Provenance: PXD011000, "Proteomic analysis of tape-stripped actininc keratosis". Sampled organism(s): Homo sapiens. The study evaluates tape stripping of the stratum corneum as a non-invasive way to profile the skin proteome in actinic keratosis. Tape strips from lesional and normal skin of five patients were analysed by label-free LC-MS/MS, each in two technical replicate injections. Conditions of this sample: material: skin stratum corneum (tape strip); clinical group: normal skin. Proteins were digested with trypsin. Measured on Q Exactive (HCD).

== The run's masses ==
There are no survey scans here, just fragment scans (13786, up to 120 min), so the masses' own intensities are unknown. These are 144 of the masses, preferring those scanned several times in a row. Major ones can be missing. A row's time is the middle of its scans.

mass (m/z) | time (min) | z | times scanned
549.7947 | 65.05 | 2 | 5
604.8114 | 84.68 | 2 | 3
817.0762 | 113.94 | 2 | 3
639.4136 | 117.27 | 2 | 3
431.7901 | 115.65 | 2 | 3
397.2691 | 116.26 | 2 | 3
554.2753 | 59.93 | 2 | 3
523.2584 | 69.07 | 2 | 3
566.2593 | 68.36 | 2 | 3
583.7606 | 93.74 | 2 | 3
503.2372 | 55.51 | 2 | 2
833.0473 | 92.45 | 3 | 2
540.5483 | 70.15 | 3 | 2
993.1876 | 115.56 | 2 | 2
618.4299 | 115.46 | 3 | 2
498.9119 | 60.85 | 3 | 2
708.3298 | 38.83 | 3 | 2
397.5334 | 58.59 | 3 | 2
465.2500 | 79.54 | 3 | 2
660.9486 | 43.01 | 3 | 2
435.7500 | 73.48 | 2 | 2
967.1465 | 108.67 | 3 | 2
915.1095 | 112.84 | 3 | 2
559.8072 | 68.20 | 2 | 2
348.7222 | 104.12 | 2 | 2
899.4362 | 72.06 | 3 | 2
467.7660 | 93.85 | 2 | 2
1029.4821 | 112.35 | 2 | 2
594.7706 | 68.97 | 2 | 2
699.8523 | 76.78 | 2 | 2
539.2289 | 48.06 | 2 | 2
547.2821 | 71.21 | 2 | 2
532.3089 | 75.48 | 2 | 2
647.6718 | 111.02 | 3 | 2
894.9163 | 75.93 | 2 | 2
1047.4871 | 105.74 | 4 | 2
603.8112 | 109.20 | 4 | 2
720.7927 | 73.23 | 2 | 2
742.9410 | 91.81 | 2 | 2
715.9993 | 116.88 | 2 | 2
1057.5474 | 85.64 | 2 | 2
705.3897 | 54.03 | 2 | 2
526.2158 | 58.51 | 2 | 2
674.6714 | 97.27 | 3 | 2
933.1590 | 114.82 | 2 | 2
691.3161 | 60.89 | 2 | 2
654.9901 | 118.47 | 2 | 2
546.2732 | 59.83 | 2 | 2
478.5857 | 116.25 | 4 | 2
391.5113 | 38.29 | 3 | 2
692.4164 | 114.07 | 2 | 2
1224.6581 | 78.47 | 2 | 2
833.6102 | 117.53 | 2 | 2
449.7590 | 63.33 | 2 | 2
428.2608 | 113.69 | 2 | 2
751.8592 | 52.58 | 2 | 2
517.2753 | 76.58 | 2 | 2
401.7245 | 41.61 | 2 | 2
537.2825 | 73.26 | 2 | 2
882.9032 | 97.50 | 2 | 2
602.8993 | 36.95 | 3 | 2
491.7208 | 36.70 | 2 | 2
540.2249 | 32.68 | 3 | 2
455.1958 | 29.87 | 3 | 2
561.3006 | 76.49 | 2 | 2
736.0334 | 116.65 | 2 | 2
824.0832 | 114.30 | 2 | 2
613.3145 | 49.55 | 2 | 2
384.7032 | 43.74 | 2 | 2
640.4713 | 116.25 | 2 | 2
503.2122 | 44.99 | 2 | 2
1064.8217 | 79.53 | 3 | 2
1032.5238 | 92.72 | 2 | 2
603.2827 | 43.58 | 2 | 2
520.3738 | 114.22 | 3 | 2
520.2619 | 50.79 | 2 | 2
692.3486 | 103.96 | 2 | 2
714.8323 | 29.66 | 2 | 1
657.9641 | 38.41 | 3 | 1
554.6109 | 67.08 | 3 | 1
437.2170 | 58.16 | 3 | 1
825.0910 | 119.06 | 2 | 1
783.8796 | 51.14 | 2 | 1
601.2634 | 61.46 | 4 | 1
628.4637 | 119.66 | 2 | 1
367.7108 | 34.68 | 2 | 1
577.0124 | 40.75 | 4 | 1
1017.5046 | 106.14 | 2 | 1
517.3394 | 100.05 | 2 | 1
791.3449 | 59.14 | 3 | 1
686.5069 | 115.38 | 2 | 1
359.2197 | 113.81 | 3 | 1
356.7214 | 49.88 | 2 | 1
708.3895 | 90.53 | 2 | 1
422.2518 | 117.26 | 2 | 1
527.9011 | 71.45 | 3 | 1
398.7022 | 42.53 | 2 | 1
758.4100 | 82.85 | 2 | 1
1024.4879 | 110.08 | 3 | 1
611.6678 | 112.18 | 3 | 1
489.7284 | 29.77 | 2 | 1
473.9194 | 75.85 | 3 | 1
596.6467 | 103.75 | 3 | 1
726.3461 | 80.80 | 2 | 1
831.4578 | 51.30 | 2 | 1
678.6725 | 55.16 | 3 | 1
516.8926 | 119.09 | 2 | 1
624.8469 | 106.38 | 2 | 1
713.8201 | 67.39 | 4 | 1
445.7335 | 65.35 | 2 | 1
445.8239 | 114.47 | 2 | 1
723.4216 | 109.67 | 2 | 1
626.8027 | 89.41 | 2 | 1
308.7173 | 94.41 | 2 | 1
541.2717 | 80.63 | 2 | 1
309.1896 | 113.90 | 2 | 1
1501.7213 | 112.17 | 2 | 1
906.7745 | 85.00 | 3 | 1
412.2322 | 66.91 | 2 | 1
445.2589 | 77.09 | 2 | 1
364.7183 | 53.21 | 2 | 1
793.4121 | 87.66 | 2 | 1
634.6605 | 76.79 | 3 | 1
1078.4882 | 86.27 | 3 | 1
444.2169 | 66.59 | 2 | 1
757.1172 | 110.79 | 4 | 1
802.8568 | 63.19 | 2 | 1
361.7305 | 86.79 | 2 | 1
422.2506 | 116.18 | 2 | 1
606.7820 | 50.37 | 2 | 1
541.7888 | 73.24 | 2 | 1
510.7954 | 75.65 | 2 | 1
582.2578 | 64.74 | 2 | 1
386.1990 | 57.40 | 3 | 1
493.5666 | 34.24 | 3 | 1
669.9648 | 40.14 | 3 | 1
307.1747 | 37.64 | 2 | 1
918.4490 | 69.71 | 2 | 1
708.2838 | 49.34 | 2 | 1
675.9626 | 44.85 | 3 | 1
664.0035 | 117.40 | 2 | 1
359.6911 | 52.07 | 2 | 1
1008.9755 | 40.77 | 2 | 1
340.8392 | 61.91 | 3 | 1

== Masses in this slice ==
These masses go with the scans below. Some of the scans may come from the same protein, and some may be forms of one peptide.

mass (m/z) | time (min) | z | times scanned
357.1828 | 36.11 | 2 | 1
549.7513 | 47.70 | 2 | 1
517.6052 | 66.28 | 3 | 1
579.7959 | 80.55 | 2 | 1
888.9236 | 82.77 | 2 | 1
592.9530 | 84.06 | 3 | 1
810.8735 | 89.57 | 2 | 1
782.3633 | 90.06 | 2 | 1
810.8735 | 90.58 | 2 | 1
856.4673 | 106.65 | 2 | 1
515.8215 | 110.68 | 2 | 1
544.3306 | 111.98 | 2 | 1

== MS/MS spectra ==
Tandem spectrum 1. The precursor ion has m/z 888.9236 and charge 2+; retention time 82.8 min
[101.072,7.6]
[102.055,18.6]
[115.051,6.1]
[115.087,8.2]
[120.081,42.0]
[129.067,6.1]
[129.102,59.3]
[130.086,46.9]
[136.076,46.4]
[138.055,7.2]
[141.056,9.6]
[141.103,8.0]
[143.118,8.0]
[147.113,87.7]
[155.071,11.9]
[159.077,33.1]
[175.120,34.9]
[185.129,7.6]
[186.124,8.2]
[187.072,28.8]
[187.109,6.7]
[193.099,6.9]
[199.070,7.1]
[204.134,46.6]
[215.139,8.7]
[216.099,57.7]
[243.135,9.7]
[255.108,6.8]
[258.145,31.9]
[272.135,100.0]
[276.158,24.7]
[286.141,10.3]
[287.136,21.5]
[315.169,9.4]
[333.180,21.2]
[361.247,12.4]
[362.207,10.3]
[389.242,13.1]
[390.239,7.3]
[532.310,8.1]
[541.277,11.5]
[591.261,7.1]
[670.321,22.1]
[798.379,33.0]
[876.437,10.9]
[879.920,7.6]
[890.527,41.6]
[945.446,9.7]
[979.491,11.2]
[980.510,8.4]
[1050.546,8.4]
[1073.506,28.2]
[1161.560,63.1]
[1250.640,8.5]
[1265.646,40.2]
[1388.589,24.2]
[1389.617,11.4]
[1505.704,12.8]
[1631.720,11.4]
Explained peaks:
ion	m/z
y1 +K	147.113
y2 +E	276.158
y3 +L	389.242
y7	979.491
y12	1505.704
b2 +RD	272.135
b5 +PTA	541.277
b6 +E	670.321
b7 +Q	798.379
b8 +F	945.446
b9 +Q	1073.506
b11 +E(cam)E	1388.589
y1-H2O	129.102
y1-NH3	130.086
y2-H2O	258.145
b2-NH3	255.108
prec-H2O 2+	879.920
int(EL-CO)	215.139
int(EL)	243.135
imm(Q)	101.072
imm(E)	102.055
imm(F)	120.081
Assignment: RDPTAEQFQE(cam)ELEK
Match probability: 35%
Lower-ranked matches: RDPTAEQFQEE(cam)LEK (confidence 35%)
Protein: Caspase-14 (CASP14, P31944), if the peptide is right

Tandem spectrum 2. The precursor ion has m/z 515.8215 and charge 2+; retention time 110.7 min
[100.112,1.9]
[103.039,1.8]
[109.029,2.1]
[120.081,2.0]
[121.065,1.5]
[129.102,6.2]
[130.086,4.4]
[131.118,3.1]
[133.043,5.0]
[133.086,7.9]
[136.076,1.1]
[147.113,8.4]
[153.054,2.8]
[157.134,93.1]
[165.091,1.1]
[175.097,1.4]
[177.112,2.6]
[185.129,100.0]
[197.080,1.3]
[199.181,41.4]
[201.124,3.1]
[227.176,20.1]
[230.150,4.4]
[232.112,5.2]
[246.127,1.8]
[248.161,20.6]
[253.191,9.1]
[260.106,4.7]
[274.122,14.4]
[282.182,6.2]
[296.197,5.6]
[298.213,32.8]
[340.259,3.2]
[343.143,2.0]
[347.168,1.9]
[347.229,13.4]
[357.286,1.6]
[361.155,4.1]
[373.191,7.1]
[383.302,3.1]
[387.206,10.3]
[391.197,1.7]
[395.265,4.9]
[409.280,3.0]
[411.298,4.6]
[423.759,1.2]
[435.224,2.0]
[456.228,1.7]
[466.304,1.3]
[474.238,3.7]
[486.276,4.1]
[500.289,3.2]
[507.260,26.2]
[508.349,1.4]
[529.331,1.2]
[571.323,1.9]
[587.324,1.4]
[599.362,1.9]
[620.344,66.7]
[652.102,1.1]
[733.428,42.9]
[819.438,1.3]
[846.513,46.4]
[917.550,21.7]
Explained peaks:
ion	m/z
y1 +K	147.113
y2 +T	248.161
y3 +V	347.229
y4 +C(cam)	507.260
y5 +L	620.344
y6 +I	733.428
y7 +L	846.513
y7 2+	423.759
y8 +A	917.550
b2 +LA	185.129
b3 +L	298.213
b4 +I	411.298
y1-H2O	129.102
y1-NH3	130.086
y2-H2O	230.150
a2	157.134
a4	383.302
int(LI-CO)	199.181
int(VT)	201.124
int(LI)	227.176
int(C(cam)V-CO)	232.112
int(LC(cam)-CO)	246.127
int(C(cam)V)	260.106
int(LC(cam))	274.122
int(LIL)	340.259
int(C(cam)VT-H2O)	343.143
int(C(cam)VT)	361.155
int(LC(cam)V)	373.191
int(ILC(cam))	387.206
int(LC(cam)VT)	474.238
int(ILC(cam)V)	486.276
int(LILC(cam))	500.289
imm(C(cam))	133.043
Assignment: LALILC(cam)VTK
Match probability: 99%
Protein: Caspase-14 (CASP14, P31944)

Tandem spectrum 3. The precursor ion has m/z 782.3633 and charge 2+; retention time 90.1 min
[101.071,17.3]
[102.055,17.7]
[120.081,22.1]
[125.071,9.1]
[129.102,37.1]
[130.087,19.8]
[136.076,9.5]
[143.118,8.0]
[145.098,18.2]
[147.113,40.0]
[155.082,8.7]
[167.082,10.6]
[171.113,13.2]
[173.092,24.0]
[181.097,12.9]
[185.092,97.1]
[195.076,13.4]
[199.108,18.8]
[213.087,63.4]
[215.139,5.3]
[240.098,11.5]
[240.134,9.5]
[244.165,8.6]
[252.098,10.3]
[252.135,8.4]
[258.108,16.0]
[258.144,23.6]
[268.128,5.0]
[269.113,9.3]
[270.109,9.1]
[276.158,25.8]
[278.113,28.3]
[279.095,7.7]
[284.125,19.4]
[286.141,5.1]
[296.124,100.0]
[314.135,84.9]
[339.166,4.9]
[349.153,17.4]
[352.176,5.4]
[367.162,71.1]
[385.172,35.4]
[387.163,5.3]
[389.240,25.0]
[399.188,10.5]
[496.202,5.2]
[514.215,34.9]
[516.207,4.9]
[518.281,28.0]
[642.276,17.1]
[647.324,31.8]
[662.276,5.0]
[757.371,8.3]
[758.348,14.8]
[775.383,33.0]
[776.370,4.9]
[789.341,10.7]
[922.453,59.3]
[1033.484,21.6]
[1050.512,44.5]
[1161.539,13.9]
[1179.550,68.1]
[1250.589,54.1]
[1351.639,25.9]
Explained peaks:
ion	m/z
y1 +K	147.113
y2 +E	276.158
y3 +L	389.240
y4 +E	518.281
y5 +E	647.324
y6 +Q	775.383
y7 +F	922.453
y8 +Q	1050.512
y9 +E	1179.550
y10 +A	1250.589
y11 +T	1351.639
b2 +DP	213.087
b3 +T	314.135
b4 +A	385.172
b5 +E	514.215
b6 +Q	642.276
b7 +F	789.341
y1-H2O	129.102
y1-NH3	130.087
y2-H2O	258.144
y6-H2O	757.371
y8-NH3	1033.484
y9-H2O	1161.539
b2-H2O	195.076
b3-H2O	296.124
b4-H2O	367.162
b5-H2O	496.202
a2	185.092
a3	286.141
int(TA-CO)	145.098
int(TA-H2O)	155.082
int(PT-CO)	171.113
int(TA)	173.092
int(PT-H2O)	181.097
int(PT)	199.108
int(EQ-H2O)	240.098
int(EQ)	258.108
int(PTAE)	399.188
imm(Q)	101.071
imm(E)	102.055
imm(F)	120.081
Assignment: DPTAEQFQEELEK
Match probability: 99%
Protein: Caspase-14 (CASP14, P31944)

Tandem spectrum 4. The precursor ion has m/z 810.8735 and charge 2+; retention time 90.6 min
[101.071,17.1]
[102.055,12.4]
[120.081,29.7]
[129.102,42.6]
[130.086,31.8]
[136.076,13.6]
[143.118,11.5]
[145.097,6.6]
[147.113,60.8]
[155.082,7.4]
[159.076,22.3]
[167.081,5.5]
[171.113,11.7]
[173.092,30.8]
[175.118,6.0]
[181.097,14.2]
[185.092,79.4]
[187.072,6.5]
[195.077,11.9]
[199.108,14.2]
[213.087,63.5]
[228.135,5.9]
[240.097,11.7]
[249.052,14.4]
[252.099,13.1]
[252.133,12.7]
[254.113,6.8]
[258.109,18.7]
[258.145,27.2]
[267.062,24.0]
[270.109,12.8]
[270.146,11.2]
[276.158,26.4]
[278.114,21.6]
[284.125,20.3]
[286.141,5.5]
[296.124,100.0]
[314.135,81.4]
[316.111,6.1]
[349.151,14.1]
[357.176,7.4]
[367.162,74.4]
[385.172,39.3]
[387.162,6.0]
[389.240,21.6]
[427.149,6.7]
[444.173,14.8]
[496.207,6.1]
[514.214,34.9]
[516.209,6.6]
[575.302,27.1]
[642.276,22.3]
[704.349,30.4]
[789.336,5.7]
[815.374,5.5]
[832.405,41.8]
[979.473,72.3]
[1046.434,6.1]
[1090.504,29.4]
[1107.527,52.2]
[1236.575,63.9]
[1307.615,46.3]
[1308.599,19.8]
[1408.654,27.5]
Relative to scan 3, this peptide measures about 57.02 Da heavier. The peaks in common include scan 3's b3, b4, b5, b6, b7, y1, y2 and y3. Moved by the same mass: scan 3's y4 to 575.302, y5 to 704.349, y6 to 832.405, y7 to 979.473, y8 to 1107.527.
Explained peaks:
ion	m/z
y1 +K	147.113
y2 +E	276.158
y3 +L	389.240
y4 +E(cam)	575.302
y5 +E	704.349
y6 +Q	832.405
y7 +F	979.473
y8 +Q	1107.527
y9 +E	1236.575
y10 +A	1307.615
y11 +T	1408.654
b2 +DP	213.087
b3 +T	314.135
b4 +A	385.172
b5 +E	514.214
b6 +Q	642.276
b7 +F	789.336
b9 +QE	1046.434
y1-H2O	129.102
y1-NH3	130.086
y2-H2O	258.145
y6-NH3	815.374
y8-NH3	1090.504
b2-H2O	195.077
b3-H2O	296.124
b4-H2O	367.162
b5-H2O	496.207
a2	185.092
a3	286.141
a4	357.176
int(TA-CO)	145.097
int(TA-H2O)	155.082
int(PT-CO)	171.113
int(TA)	173.092
int(PT-H2O)	181.097
int(PT)	199.108
int(EQ-H2O)	240.097
int(PTA-H2O)	252.133
int(EQ)	258.109
int(PTA)	270.146
int(QEE(cam))	444.173
imm(Q)	101.071
imm(E)	102.055
imm(F)	120.081
Assignment: DPTAEQFQEE(cam)LEK
Match probability: 90%
Protein: Caspase-14 (CASP14, P31944)

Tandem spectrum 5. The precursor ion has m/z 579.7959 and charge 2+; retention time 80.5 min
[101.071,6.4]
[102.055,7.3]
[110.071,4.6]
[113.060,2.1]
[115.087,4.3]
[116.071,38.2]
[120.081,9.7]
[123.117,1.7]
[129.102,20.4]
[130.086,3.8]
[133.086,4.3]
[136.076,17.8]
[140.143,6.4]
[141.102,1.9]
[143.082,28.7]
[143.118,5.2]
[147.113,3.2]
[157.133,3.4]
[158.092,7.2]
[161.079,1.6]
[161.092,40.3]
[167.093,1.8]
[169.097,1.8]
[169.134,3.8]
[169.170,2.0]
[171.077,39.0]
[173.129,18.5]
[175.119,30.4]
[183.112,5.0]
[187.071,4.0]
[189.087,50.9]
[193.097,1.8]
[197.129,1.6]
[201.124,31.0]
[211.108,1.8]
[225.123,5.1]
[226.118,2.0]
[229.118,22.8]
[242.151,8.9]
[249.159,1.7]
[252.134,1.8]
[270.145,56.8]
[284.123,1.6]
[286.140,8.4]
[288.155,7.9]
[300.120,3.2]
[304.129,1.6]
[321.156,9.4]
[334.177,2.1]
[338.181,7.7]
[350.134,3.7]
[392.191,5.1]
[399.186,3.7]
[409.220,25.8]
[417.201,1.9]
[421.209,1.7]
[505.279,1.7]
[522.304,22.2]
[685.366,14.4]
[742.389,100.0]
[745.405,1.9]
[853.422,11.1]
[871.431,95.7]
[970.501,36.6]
Explained peaks:
ion	m/z
y1 +R	175.119
y2 +Y	338.181
y3 +A	409.220
y4 +I	522.304
y5 +Y	685.366
y6 +G	742.389
y7 +E	871.431
y8 +V	970.501
b2 +ST	189.087
b3 +V	288.155
b4 +E	417.201
y1-NH3	158.092
y2-NH3	321.156
y3-NH3	392.191
y4-NH3	505.279
y7-H2O	853.422
b2-H2O	171.077
b3-H2O	270.145
b4-H2O	399.186
a2	161.092
int(TV-CO)	173.129
int(TV-H2O)	183.112
int(EG)	187.071
int(TV)	201.124
int(VE-H2O)	211.108
int(VE)	229.118
int(VEG)	286.140
int(GYI)	334.177
int(EGY)	350.134
imm(E)	102.055
imm(Y)	136.076
Assignment: STVEGYIAYR
Match probability: 99%
Protein: Caspase-14 (CASP14, P31944)

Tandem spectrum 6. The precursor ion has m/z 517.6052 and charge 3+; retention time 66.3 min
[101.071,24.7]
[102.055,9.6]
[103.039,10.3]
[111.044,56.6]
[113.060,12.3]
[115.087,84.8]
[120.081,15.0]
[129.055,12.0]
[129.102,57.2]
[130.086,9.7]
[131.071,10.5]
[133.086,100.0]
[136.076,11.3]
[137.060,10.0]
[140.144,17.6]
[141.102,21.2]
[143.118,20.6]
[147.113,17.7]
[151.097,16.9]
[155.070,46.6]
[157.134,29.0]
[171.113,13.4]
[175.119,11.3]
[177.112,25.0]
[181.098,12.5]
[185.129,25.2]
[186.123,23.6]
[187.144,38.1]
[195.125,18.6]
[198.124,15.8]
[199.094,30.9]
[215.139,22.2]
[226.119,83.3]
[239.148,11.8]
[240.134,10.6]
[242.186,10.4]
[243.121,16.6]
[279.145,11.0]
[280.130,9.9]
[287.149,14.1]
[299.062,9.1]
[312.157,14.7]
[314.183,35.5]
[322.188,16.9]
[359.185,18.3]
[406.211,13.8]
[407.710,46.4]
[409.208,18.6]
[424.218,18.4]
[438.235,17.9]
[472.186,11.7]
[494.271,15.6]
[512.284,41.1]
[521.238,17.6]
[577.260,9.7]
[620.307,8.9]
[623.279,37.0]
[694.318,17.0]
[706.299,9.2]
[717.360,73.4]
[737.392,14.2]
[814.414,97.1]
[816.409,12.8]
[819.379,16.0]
Explained peaks:
ion	m/z
y1 +K	147.113
y3 +C(cam)V	406.211
y4 +D	521.238
y5 +V	620.307
y6 +P	717.360
y6 2+	359.185
y7 +P	814.414
y7 2+	407.710
b1 +(cam)-K	186.123
b2 +Q	314.183
b4 +PT	512.284
b6 +PQ	737.392
y1-H2O	129.102
y1-NH3	130.086
b4-H2O	494.271
b7-NH3 2+	409.208
int(PVD)	312.157
int(QPTP)	424.218
int(PVDC(cam))	472.186
imm(Q)	101.071
Assignment: (cam)-KQPTPQPPVDC(cam)VK
Match probability: 75%
Lower-ranked matches: K(cam)QPTPQPPVDC(cam)VK (confidence 10%)
Protein: Loricrin (LORICRIN, P23490)

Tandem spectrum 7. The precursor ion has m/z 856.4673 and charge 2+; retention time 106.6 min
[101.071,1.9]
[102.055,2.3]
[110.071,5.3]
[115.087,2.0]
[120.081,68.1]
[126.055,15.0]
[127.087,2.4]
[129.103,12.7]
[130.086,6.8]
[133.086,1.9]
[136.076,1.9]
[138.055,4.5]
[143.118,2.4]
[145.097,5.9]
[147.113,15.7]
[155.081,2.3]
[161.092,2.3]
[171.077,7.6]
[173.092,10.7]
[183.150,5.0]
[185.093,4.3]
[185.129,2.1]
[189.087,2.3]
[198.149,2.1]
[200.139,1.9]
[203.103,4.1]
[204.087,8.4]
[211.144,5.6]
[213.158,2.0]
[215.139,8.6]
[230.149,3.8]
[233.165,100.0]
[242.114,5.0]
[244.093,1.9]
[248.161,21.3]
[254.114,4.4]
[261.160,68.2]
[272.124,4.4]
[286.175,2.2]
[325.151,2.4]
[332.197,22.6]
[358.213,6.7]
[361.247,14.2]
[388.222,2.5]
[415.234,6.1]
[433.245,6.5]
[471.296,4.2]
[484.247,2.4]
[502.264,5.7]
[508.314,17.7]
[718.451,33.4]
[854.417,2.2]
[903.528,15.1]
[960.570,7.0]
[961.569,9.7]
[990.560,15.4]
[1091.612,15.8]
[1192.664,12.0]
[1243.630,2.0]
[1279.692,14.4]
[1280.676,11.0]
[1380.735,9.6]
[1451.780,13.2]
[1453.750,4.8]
Explained peaks:
ion	m/z
y1 +K	147.113
y2 +T	248.161
y3 +L	361.247
y4 +F	508.314
y6 +PI	718.451
y8 +GQ	903.528
y9 +S	990.560
y10 +T	1091.612
y11 +T	1192.664
y12 +S	1279.692
y13 +T	1380.735
y14 +A	1451.780
b2 +FI	261.160
b3 +A	332.197
b4 +T	433.245
y1-H2O	129.103
y1-NH3	130.086
y2-H2O	230.149
b4-H2O	415.234
b5-H2O	502.264
a2	233.165
int(AT-CO)	145.097
int(AT-H2O)	155.081
int(TS-CO)	161.092
int(TS-H2O)	171.077
int(AT)	173.092
int(PI-CO)	183.150
int(TT-H2O)	185.093
int(IA)	185.129
int(TS)	189.087
int(TT)	203.103
int(PI)	211.144
int(LT)	215.139
int(IAT)	286.175
int(PIF)	358.213
int(PIFL)	471.296
imm(Q)	101.071
imm(F)	120.081
Assignment: FIATSTTSGQPIFLTK
Match probability: 99%
Protein: Isoform 2 of Interleukin-36 beta (IL36B, Q9NZH7-2)

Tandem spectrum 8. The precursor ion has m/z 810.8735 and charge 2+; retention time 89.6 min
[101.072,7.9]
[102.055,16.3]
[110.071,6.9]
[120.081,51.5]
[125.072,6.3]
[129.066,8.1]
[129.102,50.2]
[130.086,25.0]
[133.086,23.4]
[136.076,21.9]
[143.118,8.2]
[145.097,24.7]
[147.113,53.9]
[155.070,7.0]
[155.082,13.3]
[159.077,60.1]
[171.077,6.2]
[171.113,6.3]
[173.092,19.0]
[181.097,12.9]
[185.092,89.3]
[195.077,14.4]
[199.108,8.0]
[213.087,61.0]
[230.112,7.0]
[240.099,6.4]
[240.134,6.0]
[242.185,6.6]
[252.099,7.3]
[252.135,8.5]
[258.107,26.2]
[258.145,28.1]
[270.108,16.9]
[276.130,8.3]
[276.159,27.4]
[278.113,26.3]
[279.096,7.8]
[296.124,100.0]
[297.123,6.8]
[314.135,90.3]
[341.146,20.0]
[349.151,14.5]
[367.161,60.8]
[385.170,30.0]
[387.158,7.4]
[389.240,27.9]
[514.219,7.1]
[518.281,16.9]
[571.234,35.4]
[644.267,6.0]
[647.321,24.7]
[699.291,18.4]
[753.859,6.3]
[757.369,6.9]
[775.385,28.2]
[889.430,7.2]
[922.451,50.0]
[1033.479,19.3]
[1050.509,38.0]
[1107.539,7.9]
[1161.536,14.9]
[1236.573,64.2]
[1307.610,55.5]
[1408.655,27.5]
The same precursor as scan 4. A modification may sit on another residue here, which would move the fragments between the two sites. The peaks in common include scan 4's b3, b4, y1, y2, y3, y9, y10 and y11.
Explained peaks:
ion	m/z
y1 +K	147.113
y2 +E	276.159
y3 +L	389.240
y4 +E	518.281
y5 +E	647.321
y6 +Q	775.385
y7 +F	922.451
y8 +Q	1050.509
y9 +E(cam)	1236.573
y10 +A	1307.610
y11 +T	1408.655
b2 +DP	213.087
b3 +T	314.135
b4 +A	385.170
b5 +E(cam)	571.234
b6 +Q	699.291
y1-H2O	129.102
y1-NH3	130.086
y2-H2O	258.145
y6-H2O	757.369
y8-NH3	1033.479
b2-H2O	195.077
b3-H2O	296.124
b4-H2O	367.161
a2	185.092
int(TA-CO)	145.097
int(TA-H2O)	155.082
int(PT-CO)	171.113
int(TA)	173.092
int(PT-H2O)	181.097
int(PT)	199.108
int(AE(cam)-CO)	230.112
int(AE(cam)-H2O)	240.099
int(AE(cam))	258.107
imm(Q)	101.072
imm(E)	102.055
imm(F)	120.081
Assignment: DPTAE(cam)QFQEELEK
Match probability: 75%
Protein: Caspase-14 (CASP14, P31944), if the peptide is right

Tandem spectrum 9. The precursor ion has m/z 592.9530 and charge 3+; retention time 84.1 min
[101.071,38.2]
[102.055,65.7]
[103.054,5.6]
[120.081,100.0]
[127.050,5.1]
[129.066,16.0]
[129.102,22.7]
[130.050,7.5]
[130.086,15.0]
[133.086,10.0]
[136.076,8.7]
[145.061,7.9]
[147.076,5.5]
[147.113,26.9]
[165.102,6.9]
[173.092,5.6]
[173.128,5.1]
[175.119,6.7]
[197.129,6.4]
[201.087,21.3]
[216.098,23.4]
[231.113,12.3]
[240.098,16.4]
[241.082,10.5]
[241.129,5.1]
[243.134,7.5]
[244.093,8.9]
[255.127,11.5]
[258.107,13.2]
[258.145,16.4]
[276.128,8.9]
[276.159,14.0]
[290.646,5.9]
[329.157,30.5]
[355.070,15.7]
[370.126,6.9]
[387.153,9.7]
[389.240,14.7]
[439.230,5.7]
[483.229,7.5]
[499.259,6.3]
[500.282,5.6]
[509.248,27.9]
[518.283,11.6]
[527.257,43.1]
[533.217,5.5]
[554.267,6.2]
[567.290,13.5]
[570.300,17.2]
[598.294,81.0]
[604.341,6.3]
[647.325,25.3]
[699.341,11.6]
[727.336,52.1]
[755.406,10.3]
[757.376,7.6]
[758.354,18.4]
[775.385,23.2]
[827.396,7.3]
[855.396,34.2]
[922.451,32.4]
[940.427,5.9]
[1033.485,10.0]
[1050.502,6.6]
Relative to scan 4, this peptide measures about 156.10 Da heavier. Recurring here: that scan's y1, y2 and y3.
Explained peaks:
ion	m/z
y1 +K	147.113
y2 +E	276.159
y3 +L	389.240
y4 +E	518.283
y5 +E	647.325
y6 +Q	775.385
y7 +F	922.451
y8 +Q	1050.502
b2 +(cam)-RD	329.157
b4 +PT	527.257
b5 +A	598.294
b6 +E	727.336
b7 +Q	855.396
y1-H2O	129.102
y1-NH3	130.086
y2-H2O	258.145
y6-H2O	757.376
y6-NH3	758.354
y8-NH3	1033.485
b4-H2O	509.248
b4-H2O 2+	255.127
b5-H2O 2+	290.646
a4	499.259
a5	570.300
a6	699.341
a7	827.396
int(TA)	173.092
int(AE)	201.087
int(EQ-H2O)	240.098
int(EL)	243.134
int(EQ)	258.107
int(QEE)	387.153
imm(Q)	101.071
imm(E)	102.055
imm(F)	120.081
Assignment: (cam)-RDPTAEQFQEELEK
Match probability: 75%
Protein: Caspase-14 (CASP14, P31944), if the peptide is right

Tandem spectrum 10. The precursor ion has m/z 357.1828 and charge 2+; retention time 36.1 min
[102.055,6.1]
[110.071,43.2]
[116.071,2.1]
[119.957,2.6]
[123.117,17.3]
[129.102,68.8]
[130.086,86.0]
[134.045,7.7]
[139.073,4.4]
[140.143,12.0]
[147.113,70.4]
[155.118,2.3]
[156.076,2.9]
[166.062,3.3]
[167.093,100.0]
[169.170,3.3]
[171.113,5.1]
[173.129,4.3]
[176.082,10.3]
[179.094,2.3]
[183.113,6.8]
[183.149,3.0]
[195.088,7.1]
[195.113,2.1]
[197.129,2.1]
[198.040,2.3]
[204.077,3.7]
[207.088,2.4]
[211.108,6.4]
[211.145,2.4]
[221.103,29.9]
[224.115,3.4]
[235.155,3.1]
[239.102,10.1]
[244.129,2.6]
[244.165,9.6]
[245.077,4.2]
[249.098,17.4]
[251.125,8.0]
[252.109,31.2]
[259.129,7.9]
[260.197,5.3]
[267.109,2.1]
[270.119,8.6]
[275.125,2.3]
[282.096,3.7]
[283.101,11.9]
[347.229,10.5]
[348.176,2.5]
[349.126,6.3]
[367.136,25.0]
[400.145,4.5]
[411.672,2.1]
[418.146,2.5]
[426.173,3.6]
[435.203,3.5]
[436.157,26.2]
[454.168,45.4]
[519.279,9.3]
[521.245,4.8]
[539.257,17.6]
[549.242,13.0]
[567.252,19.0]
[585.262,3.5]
Explained peaks:
ion	m/z
y1 +K	147.113
y2 +I	260.197
y5 +GSD	519.279
b2 +HG	195.088
b3 +G	252.109
b5 +SD	454.168
b6 +I	567.252
y1-H2O	129.102
y1-NH3	130.086
b5-H2O	436.157
b6-H2O	549.242
b6-H2O 2+	275.125
a2	167.093
a3	224.115
a5	426.173
a6	539.257
prec-H2O 2+	348.176
imm(H)	110.071
Assignment: HGGSDIK
Match probability: 50%
Lower-ranked matches: HGGDSIK (confidence 20%)
Protein: Dedicator of cytokinesis protein 10 (DOCK10, Q96BY6), if the peptide is right

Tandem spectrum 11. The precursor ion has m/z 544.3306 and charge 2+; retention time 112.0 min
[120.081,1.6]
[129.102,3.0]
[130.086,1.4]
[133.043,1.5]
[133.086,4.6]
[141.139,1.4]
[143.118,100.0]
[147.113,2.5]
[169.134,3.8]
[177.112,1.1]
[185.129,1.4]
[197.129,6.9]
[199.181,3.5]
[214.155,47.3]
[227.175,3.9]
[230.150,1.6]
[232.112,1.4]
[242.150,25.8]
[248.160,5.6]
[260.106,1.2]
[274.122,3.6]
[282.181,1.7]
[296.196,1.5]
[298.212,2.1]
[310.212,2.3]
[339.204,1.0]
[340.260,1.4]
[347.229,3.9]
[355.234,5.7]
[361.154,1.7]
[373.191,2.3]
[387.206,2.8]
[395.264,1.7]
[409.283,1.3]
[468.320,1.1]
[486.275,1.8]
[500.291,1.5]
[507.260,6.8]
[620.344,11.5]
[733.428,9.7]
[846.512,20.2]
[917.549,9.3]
Compared with scan 2, the neutral mass is about 57.02 Da heavier. Shared peaks include that scan's y1, y2, y3, y4, y5, y6, y7 and y8. Moved by the same mass: that scan's b2 to 242.150, b3 to 355.234, b4 to 468.320.
Explained peaks:
ion	m/z
y1 +K	147.113
y2 +T	248.160
y3 +V	347.229
y4 +C(cam)	507.260
y5 +L	620.344
y6 +I	733.428
y7 +L	846.512
y8 +A	917.549
b2 +(cam)-LA	242.150
b3 +L	355.234
b4 +I	468.320
y1-H2O	129.102
y1-NH3	130.086
y2-H2O	230.150
a1	143.118
a2	214.155
int(AL)	185.129
int(LI-CO)	199.181
int(LI)	227.175
int(C(cam)V-CO)	232.112
int(C(cam)V)	260.106
int(LC(cam))	274.122
int(ALI)	298.212
int(LIL)	340.260
int(C(cam)VT)	361.154
int(LC(cam)V)	373.191
int(ILC(cam))	387.206
int(ILC(cam)V)	486.275
int(LILC(cam))	500.291
imm(C(cam))	133.043
Assignment: (cam)-LALILC(cam)VTK
Match probability: 85%
Protein: Caspase-14 (CASP14, P31944)

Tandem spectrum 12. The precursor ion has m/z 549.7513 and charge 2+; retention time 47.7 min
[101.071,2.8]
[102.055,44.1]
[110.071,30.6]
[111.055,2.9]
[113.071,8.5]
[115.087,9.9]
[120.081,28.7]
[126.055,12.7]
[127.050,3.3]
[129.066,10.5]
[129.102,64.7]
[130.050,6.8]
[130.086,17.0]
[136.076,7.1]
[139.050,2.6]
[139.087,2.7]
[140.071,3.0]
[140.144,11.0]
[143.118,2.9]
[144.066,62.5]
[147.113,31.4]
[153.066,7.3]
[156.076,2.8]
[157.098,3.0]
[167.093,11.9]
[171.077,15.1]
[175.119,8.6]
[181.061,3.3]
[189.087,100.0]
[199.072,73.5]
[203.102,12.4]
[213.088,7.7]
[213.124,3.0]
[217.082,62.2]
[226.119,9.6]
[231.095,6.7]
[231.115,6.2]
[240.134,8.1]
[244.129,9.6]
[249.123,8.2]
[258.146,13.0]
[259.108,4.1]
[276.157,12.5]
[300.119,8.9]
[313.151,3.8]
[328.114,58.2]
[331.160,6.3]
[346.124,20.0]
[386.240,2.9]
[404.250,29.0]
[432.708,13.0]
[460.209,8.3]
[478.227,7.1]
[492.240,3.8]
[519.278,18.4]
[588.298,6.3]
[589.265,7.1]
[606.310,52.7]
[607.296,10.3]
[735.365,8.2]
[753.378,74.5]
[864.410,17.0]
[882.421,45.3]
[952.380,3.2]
Explained peaks:
ion	m/z
y1 +K	147.113
y2 +E	276.157
y3 +K	404.250
y4 +D	519.278
y5 +S	606.310
y6 +F	753.378
y7 +E	882.421
y8 2+ +T	492.240
b2 +DT	217.082
b3 +E	346.124
b8	952.380
y1-H2O	129.102
y1-NH3	130.086
y2-H2O	258.146
y3-H2O	386.240
y5-H2O	588.298
y6-H2O	735.365
y7-H2O	864.410
y7-H2O 2+	432.708
b2-H2O	199.072
b3-H2O	328.114
a2	189.087
int(DK)	244.129
int(SDK-H2O)	313.151
int(SDK)	331.160
int(FSDK)	478.227
imm(E)	102.055
imm(F)	120.081
Assignment: DTEFSDKEK
Match probability: 99%
Protein: Isoform 2 of Interleukin-36 beta (IL36B, Q9NZH7-2) (or a close relative)

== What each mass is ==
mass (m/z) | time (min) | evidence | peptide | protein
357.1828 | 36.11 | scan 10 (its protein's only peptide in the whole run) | HGGSDIK (uncertain) | DOCK10, if the peptide is right (rests on one peptide)
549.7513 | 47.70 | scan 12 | DTEFSDKEK | IL36B (or a close relative)
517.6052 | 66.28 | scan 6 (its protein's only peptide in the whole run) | (cam)-KQPTPQPPVDC(cam)VK (site uncertain) | LORICRIN (rests on one peptide)
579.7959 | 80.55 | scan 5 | STVEGYIAYR | CASP14
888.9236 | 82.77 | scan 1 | RDPTAEQFQE(cam)ELEK (only a guess) | CASP14, if the peptide is right
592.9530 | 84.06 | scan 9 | (cam)-RDPTAEQFQEELEK (uncertain) | CASP14, if the peptide is right
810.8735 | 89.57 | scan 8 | DPTAE(cam)QFQEELEK (uncertain) | CASP14, if the peptide is right
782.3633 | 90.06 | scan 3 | DPTAEQFQEELEK | CASP14
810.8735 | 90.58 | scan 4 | DPTAEQFQEE(cam)LEK | CASP14
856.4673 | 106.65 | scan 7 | FIATSTTSGQPIFLTK | IL36B
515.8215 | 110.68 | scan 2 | LALILC(cam)VTK | CASP14
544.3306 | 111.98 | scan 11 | (cam)-LALILC(cam)VTK | CASP14

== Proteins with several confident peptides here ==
- Scans 2, 3, 4, 5 and 11: 3 peptides of Caspase-14 (CASP14, P31944). These scans cover residues 19-27, 55-67 and 170-179 of its 242 residues. Scans 1, 8 and 9 may belong here too.
- Scans 7 and 12: 2 peptides of Isoform 2 of Interleukin-36 beta (IL36B, Q9NZH7-2). These scans cover residues 50-58 and 126-141 of its 157 residues. 1 of the peptides could also come from a close relative.